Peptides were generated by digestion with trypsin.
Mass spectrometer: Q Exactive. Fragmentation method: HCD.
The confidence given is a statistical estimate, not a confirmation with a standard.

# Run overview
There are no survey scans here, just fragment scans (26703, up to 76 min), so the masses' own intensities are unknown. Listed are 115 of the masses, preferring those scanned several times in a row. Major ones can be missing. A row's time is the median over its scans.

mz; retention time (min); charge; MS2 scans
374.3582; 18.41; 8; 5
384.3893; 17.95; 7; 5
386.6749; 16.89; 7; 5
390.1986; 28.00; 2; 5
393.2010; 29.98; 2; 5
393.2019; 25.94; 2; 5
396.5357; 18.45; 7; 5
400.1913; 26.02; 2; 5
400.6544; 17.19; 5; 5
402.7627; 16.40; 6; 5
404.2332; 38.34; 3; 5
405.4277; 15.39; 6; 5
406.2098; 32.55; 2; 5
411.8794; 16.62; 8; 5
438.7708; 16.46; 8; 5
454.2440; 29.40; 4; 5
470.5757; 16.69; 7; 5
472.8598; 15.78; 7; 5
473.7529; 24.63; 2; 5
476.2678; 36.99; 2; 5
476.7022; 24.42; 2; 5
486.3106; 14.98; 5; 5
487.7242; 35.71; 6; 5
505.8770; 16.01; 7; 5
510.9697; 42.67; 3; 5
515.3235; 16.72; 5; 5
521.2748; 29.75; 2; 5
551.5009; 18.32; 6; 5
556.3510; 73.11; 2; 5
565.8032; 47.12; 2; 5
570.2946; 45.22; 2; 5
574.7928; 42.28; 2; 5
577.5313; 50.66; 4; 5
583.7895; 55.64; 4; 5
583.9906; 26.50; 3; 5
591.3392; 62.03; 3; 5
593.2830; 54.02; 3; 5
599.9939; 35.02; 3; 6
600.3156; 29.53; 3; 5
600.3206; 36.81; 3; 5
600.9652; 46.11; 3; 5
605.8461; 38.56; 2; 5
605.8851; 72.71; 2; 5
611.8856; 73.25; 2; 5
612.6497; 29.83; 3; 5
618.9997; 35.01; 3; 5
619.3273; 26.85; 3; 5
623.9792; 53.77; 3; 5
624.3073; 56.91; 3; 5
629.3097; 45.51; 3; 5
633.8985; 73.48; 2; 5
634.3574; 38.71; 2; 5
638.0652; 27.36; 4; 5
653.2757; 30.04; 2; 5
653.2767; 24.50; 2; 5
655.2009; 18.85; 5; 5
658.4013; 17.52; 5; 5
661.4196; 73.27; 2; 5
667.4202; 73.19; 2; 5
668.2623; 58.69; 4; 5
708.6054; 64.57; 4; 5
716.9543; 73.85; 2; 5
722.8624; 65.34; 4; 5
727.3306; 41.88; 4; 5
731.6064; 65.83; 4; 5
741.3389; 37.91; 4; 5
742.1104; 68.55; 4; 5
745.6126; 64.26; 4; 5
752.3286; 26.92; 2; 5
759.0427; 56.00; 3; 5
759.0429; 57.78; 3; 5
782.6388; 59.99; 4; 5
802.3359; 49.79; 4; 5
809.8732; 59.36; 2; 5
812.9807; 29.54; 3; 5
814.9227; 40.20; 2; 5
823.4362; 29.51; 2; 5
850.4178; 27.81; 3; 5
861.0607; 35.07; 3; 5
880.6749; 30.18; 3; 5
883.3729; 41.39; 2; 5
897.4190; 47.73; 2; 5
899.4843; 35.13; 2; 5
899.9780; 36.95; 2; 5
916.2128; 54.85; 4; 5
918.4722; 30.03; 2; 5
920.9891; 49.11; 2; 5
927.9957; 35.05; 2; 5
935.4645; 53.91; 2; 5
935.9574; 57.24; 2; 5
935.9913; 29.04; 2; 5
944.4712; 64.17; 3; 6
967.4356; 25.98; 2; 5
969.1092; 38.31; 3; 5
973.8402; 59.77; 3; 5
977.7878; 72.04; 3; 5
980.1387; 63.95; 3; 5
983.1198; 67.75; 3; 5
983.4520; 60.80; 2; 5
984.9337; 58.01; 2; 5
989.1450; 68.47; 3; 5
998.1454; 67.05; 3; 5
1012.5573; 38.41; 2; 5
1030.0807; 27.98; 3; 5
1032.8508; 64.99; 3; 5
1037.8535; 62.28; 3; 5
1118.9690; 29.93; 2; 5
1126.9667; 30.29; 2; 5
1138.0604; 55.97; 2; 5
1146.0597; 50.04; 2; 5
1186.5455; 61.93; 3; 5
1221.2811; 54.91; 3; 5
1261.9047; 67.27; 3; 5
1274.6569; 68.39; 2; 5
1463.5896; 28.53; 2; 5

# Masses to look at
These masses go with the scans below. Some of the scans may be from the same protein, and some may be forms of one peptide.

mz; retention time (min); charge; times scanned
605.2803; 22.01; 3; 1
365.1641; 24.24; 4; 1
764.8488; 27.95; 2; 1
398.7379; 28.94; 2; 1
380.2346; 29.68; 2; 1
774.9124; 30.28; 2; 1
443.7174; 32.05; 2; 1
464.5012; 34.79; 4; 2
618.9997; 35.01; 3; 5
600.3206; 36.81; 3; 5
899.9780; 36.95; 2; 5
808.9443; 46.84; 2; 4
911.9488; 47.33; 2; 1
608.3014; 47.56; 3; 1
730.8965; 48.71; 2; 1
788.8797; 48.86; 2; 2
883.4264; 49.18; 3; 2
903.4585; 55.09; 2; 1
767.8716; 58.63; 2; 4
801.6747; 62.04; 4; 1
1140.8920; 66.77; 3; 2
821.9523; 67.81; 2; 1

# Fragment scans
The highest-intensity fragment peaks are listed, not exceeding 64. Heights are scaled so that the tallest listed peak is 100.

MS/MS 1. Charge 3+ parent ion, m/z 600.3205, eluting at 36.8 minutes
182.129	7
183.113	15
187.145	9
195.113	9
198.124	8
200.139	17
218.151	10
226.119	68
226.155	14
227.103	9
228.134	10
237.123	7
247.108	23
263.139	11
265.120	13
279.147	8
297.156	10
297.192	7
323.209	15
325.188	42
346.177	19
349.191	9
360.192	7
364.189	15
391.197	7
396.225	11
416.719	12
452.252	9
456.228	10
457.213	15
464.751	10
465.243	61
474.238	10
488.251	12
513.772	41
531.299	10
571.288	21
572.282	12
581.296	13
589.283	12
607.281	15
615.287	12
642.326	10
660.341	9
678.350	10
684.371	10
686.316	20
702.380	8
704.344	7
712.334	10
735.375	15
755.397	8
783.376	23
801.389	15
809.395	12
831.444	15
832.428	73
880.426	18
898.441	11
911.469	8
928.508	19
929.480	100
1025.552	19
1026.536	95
Fragment ions: 929.480 is y8; 1026.536 is y9; 832.428 is y7; 226.119 is PQ internal; 465.243 is y8++; 325.188 is PQV internal; 513.772 is y9++; 247.108 is YT-H2O internal; 346.177 is VYT-H2O internal; 200.139 is y2-H2O; 323.209 is PPK internal; 607.281 is y5; 364.189 is VYT internal; 735.375 is y6; 226.155 is PK internal; 581.296 is PPKEQ[Deamidated] internal; 265.120 is YT internal; 416.719 is y7++; 488.251 is PQVY internal; 615.287 is PKEQ[Deamidated]M internal; 263.139 is VY internal; 396.225 is b4; 712.334 is PPKEQ[Deamidated]M internal; 228.134 is QV internal; 642.326 is b6-H2O; 297.156 is b3; 678.350 is PPPKEQ[Deamidated] internal; 218.151 is y2; 349.191 is y3; 195.113 is PP internal; 660.341 is b6; 452.252 is PPKE internal; 198.124 is PQ-CO internal; 911.469 is y8-H2O; 702.380 is y12++; 279.147 is b3-H2O; 237.123 is YT-CO internal; 391.197 is QVY internal
Candidates, best first:
#1 APQVYTIPPPKEQ[Deamidated]MAK, 95%

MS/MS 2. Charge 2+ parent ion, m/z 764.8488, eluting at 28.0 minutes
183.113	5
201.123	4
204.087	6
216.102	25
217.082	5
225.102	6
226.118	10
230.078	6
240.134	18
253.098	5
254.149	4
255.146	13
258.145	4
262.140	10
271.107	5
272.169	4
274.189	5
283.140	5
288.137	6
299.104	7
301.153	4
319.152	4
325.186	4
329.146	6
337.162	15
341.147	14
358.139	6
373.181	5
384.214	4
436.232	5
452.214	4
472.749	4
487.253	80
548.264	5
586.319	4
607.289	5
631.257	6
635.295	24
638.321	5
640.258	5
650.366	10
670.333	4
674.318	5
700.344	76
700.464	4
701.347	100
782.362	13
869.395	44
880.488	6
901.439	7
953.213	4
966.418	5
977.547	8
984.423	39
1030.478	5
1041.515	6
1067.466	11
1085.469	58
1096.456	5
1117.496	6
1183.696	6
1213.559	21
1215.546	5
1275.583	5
Fragment ions: 1085.469 is y9; 869.395 is y7; 984.423 is y8; 635.295 is y5; 1213.559 is y10; 782.362 is y6; 1067.466 is y9-H2O; 288.137 is a2; 607.289 is y10++; 274.189 is y2; 966.418 is y8-H2O; 548.264 is y4
Candidates, best first:
#1 WEKTDSFSC[Carbamidomethyl]NVR, 99%

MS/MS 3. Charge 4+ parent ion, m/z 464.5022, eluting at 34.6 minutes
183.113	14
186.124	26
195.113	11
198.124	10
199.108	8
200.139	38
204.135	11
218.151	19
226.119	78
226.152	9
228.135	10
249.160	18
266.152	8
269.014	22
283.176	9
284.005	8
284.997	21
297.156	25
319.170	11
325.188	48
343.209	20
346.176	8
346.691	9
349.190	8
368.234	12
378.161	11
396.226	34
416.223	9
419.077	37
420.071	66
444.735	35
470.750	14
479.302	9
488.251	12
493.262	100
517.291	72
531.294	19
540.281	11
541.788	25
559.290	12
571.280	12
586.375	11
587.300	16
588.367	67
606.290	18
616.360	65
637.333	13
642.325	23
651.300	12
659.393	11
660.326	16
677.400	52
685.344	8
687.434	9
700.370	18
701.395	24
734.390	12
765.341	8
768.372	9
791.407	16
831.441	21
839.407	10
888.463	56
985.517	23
Compared with scan 1, this peptide measures about 56.04 Da heavier. Recurring here: scan 1's b3, b4, y2 and y3. Moved by the same mass, divided by the ion's charge: scan 1's y6 to 791.407, y7 to 888.463, y7++ to 444.735, y8 to 985.517, y8++ to 493.262.
Fragment ions: 493.262 is y8++; 888.463 is y7; 325.188 is PQV internal; 200.139 is y2-H2O; 444.735 is y7++; 396.226 is b4; 541.788 is y9++; 297.156 is b3; 985.517 is y8; 642.325 is b6-H2O; 531.294 is a5; 218.151 is y2; 606.290 is y5; 791.407 is y6; 637.333 is PPK[Carbamidomethyl]EQ internal; 559.290 is b5; 734.390 is PPPK[Carbamidomethyl]EQ internal; 488.251 is PQVY internal; 540.281 is PK[Carbamidomethyl]EQ internal; 768.372 is PPK[Carbamidomethyl]EQM internal; 349.190 is y3
Candidates, best first:
#1 APQVYTIPPPK[Carbamidomethyl]EQMAK, 70%
#2 other, 30%

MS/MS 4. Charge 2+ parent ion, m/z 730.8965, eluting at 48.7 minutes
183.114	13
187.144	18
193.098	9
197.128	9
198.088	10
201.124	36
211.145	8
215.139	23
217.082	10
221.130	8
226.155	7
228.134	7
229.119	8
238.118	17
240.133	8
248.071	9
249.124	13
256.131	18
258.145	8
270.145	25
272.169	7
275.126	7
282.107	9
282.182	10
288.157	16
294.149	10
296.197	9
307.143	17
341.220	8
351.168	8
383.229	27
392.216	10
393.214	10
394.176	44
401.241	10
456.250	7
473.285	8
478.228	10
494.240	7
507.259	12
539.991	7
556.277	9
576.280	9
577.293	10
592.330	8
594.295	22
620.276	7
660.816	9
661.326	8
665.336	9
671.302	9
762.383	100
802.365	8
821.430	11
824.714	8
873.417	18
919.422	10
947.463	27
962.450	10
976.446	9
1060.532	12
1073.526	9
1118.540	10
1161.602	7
Fragment ions: 762.383 is y7; 394.176 is y3; 201.124 is b2; 383.229 is b4-H2O; 947.463 is y9; 270.145 is SVT-H2O internal; 215.139 is TI internal; 594.295 is y5; 873.417 is y8-NH3; 187.144 is TI-CO internal; 256.131 is PAS internal; 307.143 is y2; 238.118 is PAS-H2O internal; 288.157 is SVT internal; 183.114 is b2-H2O; 507.259 is y4; 1060.532 is y10; 401.241 is b4; 282.182 is b3-H2O; 197.128 is TI-H2O internal; 248.071 is SC[Carbamidomethyl] internal; 665.336 is y6; 576.280 is y5-H2O; 1161.602 is y11
Candidates, best first:
#1 LSVTIGQPASISC[Carbamidomethyl]K, 99%

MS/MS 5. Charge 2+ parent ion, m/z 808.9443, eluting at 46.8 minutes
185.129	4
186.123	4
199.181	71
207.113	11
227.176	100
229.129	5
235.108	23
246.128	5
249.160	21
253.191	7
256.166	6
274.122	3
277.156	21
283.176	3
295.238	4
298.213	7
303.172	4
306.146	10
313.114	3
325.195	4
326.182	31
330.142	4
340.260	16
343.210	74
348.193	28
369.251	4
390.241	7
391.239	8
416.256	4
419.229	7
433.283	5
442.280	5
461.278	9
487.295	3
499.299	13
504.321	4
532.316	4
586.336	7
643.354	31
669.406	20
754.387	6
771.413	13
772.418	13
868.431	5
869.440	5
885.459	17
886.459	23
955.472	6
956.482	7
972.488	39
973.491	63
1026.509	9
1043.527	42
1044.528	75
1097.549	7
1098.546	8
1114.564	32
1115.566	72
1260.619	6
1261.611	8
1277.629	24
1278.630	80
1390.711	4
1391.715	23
Fragment ions: 227.176 is b2; 343.210 is y3; 199.181 is a2; 1043.527 is y11; 972.488 is y10; 1114.564 is y12; 643.354 is y7; 326.182 is y3-NH3; 348.193 is IYA internal; 1277.629 is y13; 235.108 is YA internal; 277.156 is IY internal; 249.160 is IY-CO internal; 885.459 is y9; 340.260 is b3; 499.299 is y5; 771.413 is y8; 207.113 is YA-CO internal; 306.146 is YAA internal; 461.278 is LIYA internal; 586.336 is y6; 390.241 is LIY internal; 419.229 is IYAA internal; 754.387 is y8-NH3; 229.129 is y2-NH3; 869.440 is y9-NH3 13C; 442.280 is y4; 868.431 is y9-NH3; 1390.711 is y14; 330.142 is SNQ internal
Candidates, best first:
#1 LLIYAASNQGSGVPAR, 99%

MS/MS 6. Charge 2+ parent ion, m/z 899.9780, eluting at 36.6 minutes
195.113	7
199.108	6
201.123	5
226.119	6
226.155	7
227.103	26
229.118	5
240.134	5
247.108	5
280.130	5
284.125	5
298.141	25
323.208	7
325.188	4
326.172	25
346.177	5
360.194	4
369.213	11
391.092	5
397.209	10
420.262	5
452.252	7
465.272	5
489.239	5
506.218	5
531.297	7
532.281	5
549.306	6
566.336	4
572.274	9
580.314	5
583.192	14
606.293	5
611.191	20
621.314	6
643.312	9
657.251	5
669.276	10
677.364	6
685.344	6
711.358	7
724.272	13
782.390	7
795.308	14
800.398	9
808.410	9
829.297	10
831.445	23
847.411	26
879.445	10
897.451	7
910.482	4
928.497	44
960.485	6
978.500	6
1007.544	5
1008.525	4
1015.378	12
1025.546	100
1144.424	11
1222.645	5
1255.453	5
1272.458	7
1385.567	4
Fragment ions: 1025.546 is y9; 928.497 is y8; 298.141 is b3; 326.172 is PQ[Deamidated]V internal; 831.445 is y7; 369.213 is a4; 397.209 is b4; 643.312 is b6-H2O; 782.390 is b14-H2O++; 452.252 is PPKE internal; 323.208 is PPK internal; 677.364 is PPPKEQ internal; 549.306 is PPPKE internal; 201.123 is y2-NH3; 280.130 is b3-H2O; 489.239 is PQ[Deamidated]VY internal; 1222.645 is y11-NH3; 420.262 is PPPK internal; 580.314 is PPKEQ internal; 1007.544 is y9-H2O; 606.293 is y5; 1008.525 is y9-NH3; 910.482 is y8-H2O
Candidates, best first:
#1 APQ[Deamidated]VYTIPPPKEQMAK, 85%
#2 other, 15%

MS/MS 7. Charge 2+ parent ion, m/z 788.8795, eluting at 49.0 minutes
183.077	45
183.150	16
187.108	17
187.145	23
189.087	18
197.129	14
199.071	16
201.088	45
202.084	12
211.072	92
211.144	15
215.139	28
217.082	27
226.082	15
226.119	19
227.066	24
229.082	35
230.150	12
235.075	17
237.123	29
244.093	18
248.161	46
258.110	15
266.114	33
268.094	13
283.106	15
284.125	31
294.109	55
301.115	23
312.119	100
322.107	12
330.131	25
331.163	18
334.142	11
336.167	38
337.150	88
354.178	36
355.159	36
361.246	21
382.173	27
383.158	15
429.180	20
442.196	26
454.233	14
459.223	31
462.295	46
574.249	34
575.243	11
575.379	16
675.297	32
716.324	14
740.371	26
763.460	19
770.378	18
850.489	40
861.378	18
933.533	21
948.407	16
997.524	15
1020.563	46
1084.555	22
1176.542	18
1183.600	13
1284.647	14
Fragment ions: 312.119 is b3-H2O; 211.072 is b2-H2O; 248.161 is y2; 462.295 is y4; 1020.563 is y10-CH4SO; 201.088 is a2; 850.489 is y8; 229.082 is b2; 330.131 is b3; 1084.555 is y10; 933.533 is y9-CH4SO; 361.246 is y3; 763.460 is y7; 575.379 is y5; 997.524 is y9; 230.150 is y2-H2O; 322.107 is SM[Oxidation]S internal
Candidates, best first:
#1 [Delta:H(2)C(2)]-DSTYSM[Oxidation]SSTLTLTK, 85%
#2 other, 15%

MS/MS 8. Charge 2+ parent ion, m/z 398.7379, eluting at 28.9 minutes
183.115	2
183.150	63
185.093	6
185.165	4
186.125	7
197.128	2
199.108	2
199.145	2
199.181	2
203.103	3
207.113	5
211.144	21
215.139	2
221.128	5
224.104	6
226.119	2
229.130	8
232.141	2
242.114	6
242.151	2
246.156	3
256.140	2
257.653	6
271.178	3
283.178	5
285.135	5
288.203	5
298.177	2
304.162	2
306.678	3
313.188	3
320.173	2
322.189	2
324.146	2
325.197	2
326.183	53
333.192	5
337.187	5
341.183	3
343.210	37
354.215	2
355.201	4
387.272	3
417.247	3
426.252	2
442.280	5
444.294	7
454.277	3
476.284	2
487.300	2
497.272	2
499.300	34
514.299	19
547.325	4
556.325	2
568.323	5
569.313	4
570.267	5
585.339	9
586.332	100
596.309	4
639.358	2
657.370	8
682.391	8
Fragment ions: 586.332 is y6; 183.150 is a2; 326.183 is y3-NH3; 343.210 is y3; 499.300 is y5; 211.144 is b2; 657.370 is y7; 229.130 is y2-NH3; 442.280 is y4; 568.323 is y6-H2O; 337.187 is b4-H2O; 355.201 is b4; 246.156 is y2; 341.183 is SGVP internal; 639.358 is y7-H2O; 197.128 is VP internal; 298.177 is b3; 325.197 is y3-H2O
Candidates, best first:
#1 [Delta:H(2)C(2)]-LASGVPAR, 90%

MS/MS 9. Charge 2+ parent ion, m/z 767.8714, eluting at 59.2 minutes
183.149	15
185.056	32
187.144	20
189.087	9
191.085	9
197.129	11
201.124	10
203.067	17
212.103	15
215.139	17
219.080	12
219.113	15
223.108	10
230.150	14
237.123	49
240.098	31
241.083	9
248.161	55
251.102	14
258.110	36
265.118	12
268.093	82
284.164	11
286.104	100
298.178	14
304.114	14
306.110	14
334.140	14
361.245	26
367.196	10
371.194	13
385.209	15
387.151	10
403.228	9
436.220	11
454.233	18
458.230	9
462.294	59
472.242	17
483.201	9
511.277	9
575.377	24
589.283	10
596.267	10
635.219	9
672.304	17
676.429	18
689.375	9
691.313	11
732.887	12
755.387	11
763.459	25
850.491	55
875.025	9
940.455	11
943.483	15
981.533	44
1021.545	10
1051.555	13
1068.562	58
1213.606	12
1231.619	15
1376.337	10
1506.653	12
Relative to scan 7, the neutral mass is about 42.02 Da lighter. Recurring here: scan 7's y2, y3, y4, y5, y7 and y8.
Fragment ions: 286.104 is b3-H2O; 462.294 is y4; 1068.562 is y10; 850.491 is y8; 248.161 is y2; 237.123 is TY-CO internal; 981.533 is y9; 185.056 is b2-H2O; 361.245 is y3; 763.459 is y7; 575.377 is y5; 187.144 is TL-CO internal; 676.429 is y6; 215.139 is TL internal; 203.067 is b2; 1231.619 is y11; 230.150 is y2-H2O; 251.102 is YS internal; 304.114 is b3; 219.080 is SM internal; 1213.606 is y11-H2O; 265.118 is TY internal; 197.129 is TL-H2O internal; 223.108 is YS-CO internal; 189.087 is ST internal; 191.085 is SM-CO internal
Candidates, best first:
#1 DSTYSMSSTLTLTK, 99%

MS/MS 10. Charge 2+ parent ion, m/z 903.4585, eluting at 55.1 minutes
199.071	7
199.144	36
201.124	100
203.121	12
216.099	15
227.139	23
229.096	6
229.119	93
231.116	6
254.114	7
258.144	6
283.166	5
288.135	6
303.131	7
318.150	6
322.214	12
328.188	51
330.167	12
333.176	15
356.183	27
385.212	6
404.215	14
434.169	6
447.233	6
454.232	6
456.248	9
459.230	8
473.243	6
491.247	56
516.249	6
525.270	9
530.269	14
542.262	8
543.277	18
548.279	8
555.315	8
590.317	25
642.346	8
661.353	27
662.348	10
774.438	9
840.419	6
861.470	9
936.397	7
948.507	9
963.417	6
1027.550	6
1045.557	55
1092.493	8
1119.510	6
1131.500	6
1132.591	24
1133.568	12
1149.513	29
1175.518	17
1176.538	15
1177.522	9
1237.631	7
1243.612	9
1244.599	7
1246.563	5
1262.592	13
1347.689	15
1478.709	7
Fragment ions: 201.124 is a2; 229.119 is b2; 491.247 is y5; 1045.557 is y11; 328.188 is b3; 661.353 is y7; 590.317 is y6; 1132.591 is y12; 333.176 is y3; 216.099 is SQ internal; 1347.689 is y14; 404.215 is y4; 203.121 is VM-CO internal; 948.507 is y10; 774.438 is y8; 861.470 is y9; 456.248 is PSSLA internal; 1243.612 is y13-NH3; 555.315 is PSSLAV internal; 459.230 is b4; 303.131 is SQS internal; 1478.709 is y15; 231.116 is VM internal; 385.212 is PSSL internal; 434.169 is MSQS internal; 258.144 is y2-H2O; 473.243 is y5-H2O; 318.150 is VMS internal; 1027.550 is y11-H2O
Candidates, best first:
#1 DIVMSQSPSSLAVSAGEK, 99%

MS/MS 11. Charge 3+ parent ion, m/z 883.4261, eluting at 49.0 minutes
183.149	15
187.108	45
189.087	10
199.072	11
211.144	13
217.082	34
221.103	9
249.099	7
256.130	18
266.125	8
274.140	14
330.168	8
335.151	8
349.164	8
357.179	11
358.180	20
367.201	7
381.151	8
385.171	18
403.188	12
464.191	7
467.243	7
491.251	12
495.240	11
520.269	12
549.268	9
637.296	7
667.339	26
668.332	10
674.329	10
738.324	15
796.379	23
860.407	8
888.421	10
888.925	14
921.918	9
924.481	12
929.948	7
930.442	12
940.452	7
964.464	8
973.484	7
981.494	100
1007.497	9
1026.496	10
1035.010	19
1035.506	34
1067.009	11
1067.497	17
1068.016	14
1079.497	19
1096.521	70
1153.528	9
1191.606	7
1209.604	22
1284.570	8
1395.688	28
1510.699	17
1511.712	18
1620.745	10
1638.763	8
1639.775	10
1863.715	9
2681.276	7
Fragment ions: 1096.521 is y8; 187.108 is b2; 1035.506 is y16-CH4SO++ 13C; 1395.688 is y10; 1209.604 is y9; 358.180 is PIM[Oxidation] internal; 1079.497 is y8-NH3; 1035.010 is y16-CH4SO++; 256.130 is b3-H2O; 385.171 is b4-H2O; 1511.712 is y11 13C; 1510.699 is y11; 738.324 is PIM[Oxidation]HQD internal; 888.925 is y13++ 13C; 274.140 is b3; 403.188 is b4; 1067.009 is y16++; 495.240 is PIM[Oxidation]H internal; 888.421 is y13++; 1639.775 is y12 13C; 1620.745 is y12-H2O; 335.151 is y2; 330.168 is SEL internal; 1638.763 is y12; 964.464 is y7-H2O; 381.151 is HQD internal; 1191.606 is y9-H2O
Candidates, best first:
#1 SVSELPIM[Oxidation]HQDWLNGKEFK[Carboxymethyl]C[Carbamidomethyl]R, 60%
#2 SVSELPIM[Oxidation]HQDWLNGK[Carboxymethyl]EFKC[Carbamidomethyl]R, 10%
#3 other, 30%

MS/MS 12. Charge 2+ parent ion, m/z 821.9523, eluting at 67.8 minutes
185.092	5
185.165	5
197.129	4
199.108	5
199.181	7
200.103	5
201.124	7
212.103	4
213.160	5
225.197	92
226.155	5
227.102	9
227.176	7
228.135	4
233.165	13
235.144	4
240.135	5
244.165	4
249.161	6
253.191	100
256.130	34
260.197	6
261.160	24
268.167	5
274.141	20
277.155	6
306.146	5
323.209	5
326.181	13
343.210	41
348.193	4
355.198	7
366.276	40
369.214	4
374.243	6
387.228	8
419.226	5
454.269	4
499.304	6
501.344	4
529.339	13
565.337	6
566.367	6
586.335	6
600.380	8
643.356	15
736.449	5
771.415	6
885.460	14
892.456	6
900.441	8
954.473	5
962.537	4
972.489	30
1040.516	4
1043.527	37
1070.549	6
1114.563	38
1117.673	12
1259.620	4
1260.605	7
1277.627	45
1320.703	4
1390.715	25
Compared with scan 5, the neutral mass is about 26.02 Da heavier. Recurring here: scan 5's y7, y8, y9, y10, y11, y12, y13 and y14. Moved by the same mass: scan 5's b2 to 253.191, b3 to 366.276.
Fragment ions: 253.191 is b2; 225.197 is a2; 1277.627 is y13; 343.210 is y3; 366.276 is b3; 1114.563 is y12; 1043.527 is y11; 972.489 is y10; 1390.715 is y14; 643.356 is y7; 885.460 is y9; 529.339 is b4; 326.181 is y3-NH3; 600.380 is b5; 227.176 is LI internal; 1260.605 is y13-NH3; 199.181 is LI-CO internal; 771.415 is y8; 499.304 is y5; 249.161 is IY-CO internal; 586.335 is y6; 277.155 is IY internal; 268.167 is VPA internal; 306.146 is YAA internal; 954.473 is y10-H2O; 348.193 is IYA internal; 1259.620 is y13-H2O; 501.344 is a4; 197.129 is VP internal
Candidates, best first:
#1 [Delta:H(2)C(2)]-LLIYAASNQGSGVPAR, 85%
#2 other, 15%

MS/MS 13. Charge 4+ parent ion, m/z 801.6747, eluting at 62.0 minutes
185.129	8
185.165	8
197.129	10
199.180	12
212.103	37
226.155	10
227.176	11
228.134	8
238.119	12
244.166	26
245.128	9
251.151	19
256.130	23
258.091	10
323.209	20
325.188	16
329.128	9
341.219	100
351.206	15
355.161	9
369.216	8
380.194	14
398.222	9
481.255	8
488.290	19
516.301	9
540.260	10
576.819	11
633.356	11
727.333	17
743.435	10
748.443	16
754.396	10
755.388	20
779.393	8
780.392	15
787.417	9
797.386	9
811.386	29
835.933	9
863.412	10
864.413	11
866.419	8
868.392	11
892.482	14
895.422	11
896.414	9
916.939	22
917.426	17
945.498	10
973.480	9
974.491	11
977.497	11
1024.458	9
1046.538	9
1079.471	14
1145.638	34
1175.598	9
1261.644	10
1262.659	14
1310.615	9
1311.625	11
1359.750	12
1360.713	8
Fragment ions: 341.219 is y3; 212.103 is PN internal; 1145.638 is y11; 811.386 is b14++; 244.166 is y2; 256.130 is b3; 916.939 is b16++; 323.209 is y3-H2O; 488.290 is y4; 748.443 is y6; 325.188 is PNL internal; 351.206 is b4-H2O; 380.194 is PAPN internal; 238.119 is b3-H2O; 199.180 is LL-CO internal; 227.176 is LL internal; 754.396 is b7; 258.091 is PC[Carbamidomethyl] internal; 226.155 is y2-H2O; 743.435 is y14++; 540.260 is PPC[Carbamidomethyl]K[Carbamidomethyl] internal; 245.128 is FP internal; 329.128 is C[Carbamidomethyl]PA internal; 973.480 is b17++; 787.417 is y28++++; 516.301 is y9++; 228.134 is a3; 369.216 is b4
Candidates, best first:
#1 GPTIKPC[Carbamidomethyl]PPC[Carbamidomethyl]K[Carbamidomethyl]C[Carbamidomethyl]PAPNLLGGPSVFIFPPK, 65%
#2 other, 35%

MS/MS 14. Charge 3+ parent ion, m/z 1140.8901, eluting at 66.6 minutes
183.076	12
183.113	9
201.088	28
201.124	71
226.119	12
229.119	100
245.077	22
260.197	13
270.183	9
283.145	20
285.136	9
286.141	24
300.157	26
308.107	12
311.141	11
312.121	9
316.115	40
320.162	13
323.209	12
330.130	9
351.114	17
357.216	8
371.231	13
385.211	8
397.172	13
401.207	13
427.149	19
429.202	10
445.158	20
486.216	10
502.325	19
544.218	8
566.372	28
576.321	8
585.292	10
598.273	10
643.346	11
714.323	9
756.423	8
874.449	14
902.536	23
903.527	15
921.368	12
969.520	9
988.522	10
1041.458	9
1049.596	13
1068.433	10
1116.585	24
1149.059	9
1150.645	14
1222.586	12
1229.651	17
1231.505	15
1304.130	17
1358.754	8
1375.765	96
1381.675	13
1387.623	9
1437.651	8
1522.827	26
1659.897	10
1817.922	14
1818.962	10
Fragment ions: 229.119 is b2; 201.124 is a2; 316.115 is AED internal; 300.157 is b3; 286.141 is DLG internal; 902.536 is y9; 445.158 is EAED internal; 502.325 is y4; 1304.130 is y22++; 1150.645 is y11; 1049.596 is y10; 371.231 is y3-H2O; 320.162 is GVY internal; 260.197 is y2; 429.202 is b4; 312.121 is EAE-H2O internal; 330.130 is EAE internal; 714.323 is b7; 270.183 is LGV internal; 544.218 is b5
Candidates, best first:
#1 VEAEDLGVYYC[Carbamidomethyl]FQASHFPRTFGGGTKLEIK with an M+1 precursor, 75%
#2 VEAEDLGVYYC[Carbamidomethyl]FQ[Deamidated]ASHFPRTFGGGTKLEIK, 15%

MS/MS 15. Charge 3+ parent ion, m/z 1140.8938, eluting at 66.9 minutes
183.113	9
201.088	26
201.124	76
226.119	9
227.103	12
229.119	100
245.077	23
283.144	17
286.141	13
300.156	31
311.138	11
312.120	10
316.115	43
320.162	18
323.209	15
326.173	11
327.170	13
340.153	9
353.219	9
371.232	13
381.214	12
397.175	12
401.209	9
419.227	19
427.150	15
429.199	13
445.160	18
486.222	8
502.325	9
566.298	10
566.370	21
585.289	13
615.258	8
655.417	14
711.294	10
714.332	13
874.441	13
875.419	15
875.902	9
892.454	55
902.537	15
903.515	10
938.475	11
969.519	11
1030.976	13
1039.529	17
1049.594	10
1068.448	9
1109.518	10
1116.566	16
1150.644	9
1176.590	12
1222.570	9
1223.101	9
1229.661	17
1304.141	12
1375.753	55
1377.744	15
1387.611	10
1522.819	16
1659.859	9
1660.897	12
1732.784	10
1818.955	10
Fragment ions: 229.119 is b2; 201.124 is a2; 316.115 is AED internal; 300.156 is b3; 445.160 is EAED internal; 320.162 is GVY internal; 902.537 is y9; 429.199 is b4; 714.332 is b7; 286.141 is DLG internal; 371.232 is y3-H2O; 1304.141 is y22++; 1049.594 is y10; 1150.644 is y11; 502.325 is y4
Candidates, best first:
#1 VEAEDLGVYYC[Carbamidomethyl]FQASHFPRTFGGGTKLEIK with an M+1 precursor, 45%
#2 VEAEDLGVYYC[Carbamidomethyl]FQ[Deamidated]ASHFPRTFGGGTKLEIK, 45%

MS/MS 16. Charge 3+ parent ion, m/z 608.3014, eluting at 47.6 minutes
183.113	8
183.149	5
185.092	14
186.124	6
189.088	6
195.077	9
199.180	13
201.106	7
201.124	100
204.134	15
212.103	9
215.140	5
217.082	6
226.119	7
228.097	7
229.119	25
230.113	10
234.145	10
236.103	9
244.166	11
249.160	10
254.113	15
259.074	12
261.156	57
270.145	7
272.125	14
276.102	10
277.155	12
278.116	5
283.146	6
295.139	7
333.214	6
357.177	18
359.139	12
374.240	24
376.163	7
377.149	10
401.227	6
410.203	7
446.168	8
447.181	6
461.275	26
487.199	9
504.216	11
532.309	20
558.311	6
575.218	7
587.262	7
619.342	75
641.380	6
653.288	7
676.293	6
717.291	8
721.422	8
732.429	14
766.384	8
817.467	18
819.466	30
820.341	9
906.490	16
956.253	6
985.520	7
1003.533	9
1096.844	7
Fragment ions: 201.124 is a2; 619.342 is y7; 261.156 is y3; 819.466 is y9; 461.275 is y5; 229.119 is b2; 374.240 is y4; 532.309 is y6; 357.177 is b3; 906.490 is y10; 204.134 is y2; 254.113 is SPS-H2O internal; 272.125 is SPS internal; 185.092 is SP internal; 732.429 is y8; 359.139 is QM[Oxidation]T-H2O internal; 504.216 is b4; 377.149 is QM[Oxidation]T internal; 276.102 is QM[Oxidation] internal; 230.113 is TQ internal; 212.103 is TQ-H2O internal; 1003.533 is y11; 401.227 is y9-H2O++; 186.124 is y2-H2O
Candidates, best first:
#1 DIQM[Oxidation]TQSPSSLSASLGGK, 99%

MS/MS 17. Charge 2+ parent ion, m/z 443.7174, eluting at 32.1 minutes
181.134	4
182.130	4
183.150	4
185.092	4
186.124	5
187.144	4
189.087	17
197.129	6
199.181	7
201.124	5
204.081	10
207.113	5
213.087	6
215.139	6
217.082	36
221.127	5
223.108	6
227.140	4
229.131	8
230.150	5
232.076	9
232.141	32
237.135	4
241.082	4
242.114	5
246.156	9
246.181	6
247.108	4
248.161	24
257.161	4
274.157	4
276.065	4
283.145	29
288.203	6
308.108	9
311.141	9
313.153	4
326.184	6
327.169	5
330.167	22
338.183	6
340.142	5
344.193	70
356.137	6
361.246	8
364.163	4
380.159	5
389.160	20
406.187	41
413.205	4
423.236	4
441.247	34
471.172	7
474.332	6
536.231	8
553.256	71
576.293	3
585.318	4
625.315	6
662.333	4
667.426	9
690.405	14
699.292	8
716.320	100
Fragment ions: 716.320 is y5; 553.256 is y4; 406.187 is y3; 389.160 is y3-NH3; 246.156 is y2; 229.131 is y2-NH3; 536.231 is y4-NH3; 699.292 is y5-NH3; 471.172 is YFC[Carbamidomethyl] internal
Candidates, best first:
#1 AVYFC[Carbamidomethyl]AR, 98%

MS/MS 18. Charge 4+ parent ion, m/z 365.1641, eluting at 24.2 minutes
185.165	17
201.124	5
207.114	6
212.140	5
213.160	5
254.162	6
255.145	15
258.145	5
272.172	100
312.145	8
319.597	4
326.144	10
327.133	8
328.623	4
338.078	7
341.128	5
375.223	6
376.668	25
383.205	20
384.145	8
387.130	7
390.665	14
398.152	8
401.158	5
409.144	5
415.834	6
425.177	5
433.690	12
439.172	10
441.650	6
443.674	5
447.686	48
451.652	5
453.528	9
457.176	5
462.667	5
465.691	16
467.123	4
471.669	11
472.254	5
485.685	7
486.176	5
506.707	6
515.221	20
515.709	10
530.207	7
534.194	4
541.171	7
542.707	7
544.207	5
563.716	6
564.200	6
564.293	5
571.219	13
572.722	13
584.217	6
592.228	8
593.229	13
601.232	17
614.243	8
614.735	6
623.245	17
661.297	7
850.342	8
Fragment ions: 272.172 is y2; 383.205 is y3-H2O; 185.165 is a2; 623.245 is y10++; 255.145 is y2-NH3; 572.722 is y9++; 471.669 is y7-NH3++; 614.243 is y10-H2O++; 661.297 is y5-NH3; 614.735 is y10-NH3++; 254.162 is y2-H2O; 563.716 is y9-H2O++; 564.200 is y9-NH3++; 213.160 is b2; 467.123 is NANE[Cation:Ca] internal
Candidates, best first:
#1 VITNANENYEPR + a calcium ion in place of two protons (+37.947 Da) (site open), 40%
#2 other, 60%

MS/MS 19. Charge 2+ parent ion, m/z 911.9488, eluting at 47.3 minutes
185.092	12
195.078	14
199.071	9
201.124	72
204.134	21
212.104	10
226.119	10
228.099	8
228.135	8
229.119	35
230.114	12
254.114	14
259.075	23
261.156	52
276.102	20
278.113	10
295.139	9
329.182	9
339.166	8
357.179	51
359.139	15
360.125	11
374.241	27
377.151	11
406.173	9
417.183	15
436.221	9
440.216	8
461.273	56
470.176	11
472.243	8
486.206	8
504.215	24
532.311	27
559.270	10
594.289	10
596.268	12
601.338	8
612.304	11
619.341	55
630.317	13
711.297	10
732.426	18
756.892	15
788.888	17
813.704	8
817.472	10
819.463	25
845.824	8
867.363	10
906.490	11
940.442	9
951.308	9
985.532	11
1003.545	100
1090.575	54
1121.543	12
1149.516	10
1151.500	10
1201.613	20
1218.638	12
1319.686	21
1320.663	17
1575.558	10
The same neutral mass as scan 16, at another charge and at about the same time. Shared peaks include scan 16's y4, y5, y6, y7, y8, y9, y10 and y11.
Fragment ions: 1003.545 is y11; 201.124 is a2; 461.273 is y5; 619.341 is y7; 1090.575 is y12; 261.156 is y3; 357.179 is b3; 229.119 is b2; 532.311 is y6; 374.241 is y4; 819.463 is y9; 504.215 is b4; 204.134 is y2; 1319.686 is y14; 276.102 is QM[Oxidation] internal; 1201.613 is y13-NH3; 732.426 is y8; 788.888 is y16-H2O++; 359.139 is QM[Oxidation]T-H2O internal; 185.092 is SP internal; 230.114 is TQ internal; 1218.638 is y13; 985.532 is y11-H2O; 377.151 is QM[Oxidation]T internal; 906.490 is y10; 212.104 is TQ-H2O internal; 940.442 is b9-CH4SO; 329.182 is a3; 228.135 is LGG internal; 472.243 is PSSLS internal; 440.216 is b4-CH4SO; 339.166 is b3-H2O; 486.206 is b4-H2O; 601.338 is y7-H2O
Candidates, best first:
#1 DIQM[Oxidation]TQSPSSLSASLGGK, 99%

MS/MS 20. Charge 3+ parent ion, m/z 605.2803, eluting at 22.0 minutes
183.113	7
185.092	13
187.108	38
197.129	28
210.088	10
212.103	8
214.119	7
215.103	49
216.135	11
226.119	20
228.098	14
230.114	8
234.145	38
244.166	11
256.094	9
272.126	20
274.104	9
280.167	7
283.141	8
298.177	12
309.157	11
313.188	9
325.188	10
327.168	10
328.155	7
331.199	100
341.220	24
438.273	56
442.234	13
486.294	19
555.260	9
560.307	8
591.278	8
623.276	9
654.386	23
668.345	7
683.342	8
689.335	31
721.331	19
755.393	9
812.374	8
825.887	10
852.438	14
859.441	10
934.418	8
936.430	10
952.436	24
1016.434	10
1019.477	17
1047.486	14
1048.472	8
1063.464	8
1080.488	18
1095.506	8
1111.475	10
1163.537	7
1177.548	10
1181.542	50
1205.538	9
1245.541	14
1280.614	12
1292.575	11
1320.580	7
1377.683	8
Fragment ions: 331.199 is y3; 1181.542 is y11-CH4SO; 215.103 is b2; 234.145 is y2; 187.108 is a2; 689.335 is y13-CH4SO++; 952.436 is y9-CH4SO; 272.126 is b3; 721.331 is y13++; 1245.541 is y11; 442.234 is y4-NH3; 1280.614 is y12-CH4SO; 298.177 is TPV internal; 216.135 is y2-H2O; 309.157 is TQP-H2O internal; 327.168 is TQP internal; 1016.434 is y9; 623.276 is y11++; 313.188 is y3-H2O; 256.094 is DGT-H2O internal; 274.104 is DGT internal; 591.278 is y11-CH4SO++; 812.374 is y7; 560.307 is y5; 280.167 is TPV-H2O internal
Candidates, best first:
#1 VDGTPVTQGM[Oxidation]ETTQPSK with a sodium ion in place of a proton (+21.982 Da); the site is not settled, 90%

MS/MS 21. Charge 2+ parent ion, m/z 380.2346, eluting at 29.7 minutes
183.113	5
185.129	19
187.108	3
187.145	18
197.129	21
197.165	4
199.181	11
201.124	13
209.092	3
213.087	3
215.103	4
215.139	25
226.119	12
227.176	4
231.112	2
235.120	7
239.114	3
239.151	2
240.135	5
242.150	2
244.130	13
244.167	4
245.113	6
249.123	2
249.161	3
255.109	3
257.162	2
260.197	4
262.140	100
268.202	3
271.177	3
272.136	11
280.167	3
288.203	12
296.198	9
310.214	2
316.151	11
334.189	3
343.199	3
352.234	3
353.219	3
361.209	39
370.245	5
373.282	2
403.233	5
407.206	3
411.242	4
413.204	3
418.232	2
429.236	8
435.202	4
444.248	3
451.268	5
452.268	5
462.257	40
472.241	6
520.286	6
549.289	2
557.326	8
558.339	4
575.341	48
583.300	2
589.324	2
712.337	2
Fragment ions: 262.140 is y2; 575.341 is y5; 462.257 is y4; 361.209 is y3; 215.139 is LT internal; 197.129 is LT-H2O internal; 185.129 is b2; 187.145 is LT-CO internal; 244.130 is y2-H2O; 201.124 is TV internal; 316.151 is TVD internal; 199.181 is IL-CO internal; 557.326 is y5-H2O; 429.236 is LTVD internal; 245.113 is y2-NH3; 183.113 is TV-H2O internal; 227.176 is IL internal; 215.103 is VD internal; 444.248 is y4-H2O; 343.199 is y3-H2O; 187.108 is VD-CO internal
Candidates, best first:
#1 AILTVDK, 90%

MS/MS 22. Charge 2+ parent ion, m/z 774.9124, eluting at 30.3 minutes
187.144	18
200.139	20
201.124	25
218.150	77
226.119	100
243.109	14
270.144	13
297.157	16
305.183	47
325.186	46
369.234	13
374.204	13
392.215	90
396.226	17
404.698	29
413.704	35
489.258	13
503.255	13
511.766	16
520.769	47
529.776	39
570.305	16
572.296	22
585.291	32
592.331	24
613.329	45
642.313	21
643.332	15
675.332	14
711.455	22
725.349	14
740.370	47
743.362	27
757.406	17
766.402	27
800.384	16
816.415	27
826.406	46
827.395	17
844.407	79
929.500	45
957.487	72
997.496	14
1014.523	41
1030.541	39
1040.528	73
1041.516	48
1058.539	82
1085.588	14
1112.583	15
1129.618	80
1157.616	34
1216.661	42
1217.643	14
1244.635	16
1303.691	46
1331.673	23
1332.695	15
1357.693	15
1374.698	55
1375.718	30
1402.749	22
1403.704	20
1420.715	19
Fragment ions: none made
Candidates, best first: no confident match

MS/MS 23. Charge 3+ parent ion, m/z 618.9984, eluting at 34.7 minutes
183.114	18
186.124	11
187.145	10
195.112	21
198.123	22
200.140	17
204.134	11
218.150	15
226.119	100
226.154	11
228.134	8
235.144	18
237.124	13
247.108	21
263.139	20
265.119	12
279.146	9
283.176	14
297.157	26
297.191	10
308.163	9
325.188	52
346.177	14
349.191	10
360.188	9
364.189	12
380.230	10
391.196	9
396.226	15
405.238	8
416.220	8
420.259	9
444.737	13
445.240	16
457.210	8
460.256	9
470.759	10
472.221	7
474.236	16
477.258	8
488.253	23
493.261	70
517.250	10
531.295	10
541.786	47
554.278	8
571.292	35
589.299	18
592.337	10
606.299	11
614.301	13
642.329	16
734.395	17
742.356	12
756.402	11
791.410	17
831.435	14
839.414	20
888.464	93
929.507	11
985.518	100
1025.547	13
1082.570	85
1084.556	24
Against scan 1, the neutral mass is about 56.03 Da heavier. The peaks in common include scan 1's b3, b4, y2 and y3. Moved by the same mass, divided by the ion's charge: scan 1's y6 to 791.410, y7 to 888.464, y7++ to 444.737, y8 to 985.518, y8++ to 493.261.
Fragment ions: 226.119 is PQ internal; 985.518 is y8; 888.464 is y7; 1082.570 is y9; 493.261 is y8++; 325.188 is PQV internal; 541.786 is y9++; 297.157 is b3; 488.253 is PQVY internal; 198.123 is PQ-CO internal; 247.108 is YT-H2O internal; 195.112 is PP internal; 263.139 is VY internal; 589.299 is PQVYT internal; 235.144 is VY-CO internal; 791.410 is y6; 200.140 is y2-H2O; 642.329 is b6-H2O; 218.150 is y2; 396.226 is b4; 283.176 is PK[Carbamidomethyl] internal; 346.177 is VYT-H2O internal; 444.737 is y7++; 237.124 is YT-CO internal; 265.119 is YT internal; 364.189 is VYT internal; 742.356 is PK[Carbamidomethyl]EQMA internal; 606.299 is y5; 756.402 is b7-NH3; 380.230 is PPK[Carbamidomethyl] internal; 349.191 is y3; 391.196 is QVY internal; 279.146 is b3-H2O; 228.134 is QV internal
Candidates, best first:
#1 APQVYTIPPPK[Carbamidomethyl]EQMAK, 70%
#2 other, 30%

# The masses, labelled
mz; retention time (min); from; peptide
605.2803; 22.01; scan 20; VDGTPVTQGM[Oxidation]ETTQPSK plus a sodium ion in place of a proton (+21.982 Da), site not determined
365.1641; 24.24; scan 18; VITNANENYEPR and a calcium ion in place of two protons (+37.947 Da), position not fixed by the fragments (only a guess)
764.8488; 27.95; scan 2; WEKTDSFSC[Carbamidomethyl]NVR
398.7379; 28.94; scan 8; [Delta:H(2)C(2)]-LASGVPAR
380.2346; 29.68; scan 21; AILTVDK
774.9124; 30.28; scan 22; no label
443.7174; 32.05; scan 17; AVYFC[Carbamidomethyl]AR
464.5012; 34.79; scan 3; APQVYTIPPPK[Carbamidomethyl]EQMAK (uncertain)
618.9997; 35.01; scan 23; APQVYTIPPPK[Carbamidomethyl]EQMAK (uncertain)
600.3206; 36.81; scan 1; APQVYTIPPPKEQ[Deamidated]MAK
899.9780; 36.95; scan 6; APQ[Deamidated]VYTIPPPKEQMAK
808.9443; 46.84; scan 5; LLIYAASNQGSGVPAR
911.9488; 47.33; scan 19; DIQM[Oxidation]TQSPSSLSASLGGK
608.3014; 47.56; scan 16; DIQM[Oxidation]TQSPSSLSASLGGK
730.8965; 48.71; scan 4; LSVTIGQPASISC[Carbamidomethyl]K
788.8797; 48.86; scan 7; [Delta:H(2)C(2)]-DSTYSM[Oxidation]SSTLTLTK
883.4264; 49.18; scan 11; SVSELPIM[Oxidation]HQDWLNGKEFK[Carboxymethyl]C[Carbamidomethyl]R (uncertain)
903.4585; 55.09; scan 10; DIVMSQSPSSLAVSAGEK
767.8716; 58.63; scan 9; DSTYSMSSTLTLTK
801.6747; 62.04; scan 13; GPTIKPC[Carbamidomethyl]PPC[Carbamidomethyl]K[Carbamidomethyl]C[Carbamidomethyl]PAPNLLGGPSVFIFPPK (uncertain)
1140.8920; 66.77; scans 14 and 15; VEAEDLGVYYC[Carbamidomethyl]FQASHFPRTFGGGTKLEIK with an M+1 precursor (uncertain)
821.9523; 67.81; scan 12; [Delta:H(2)C(2)]-LLIYAASNQGSGVPAR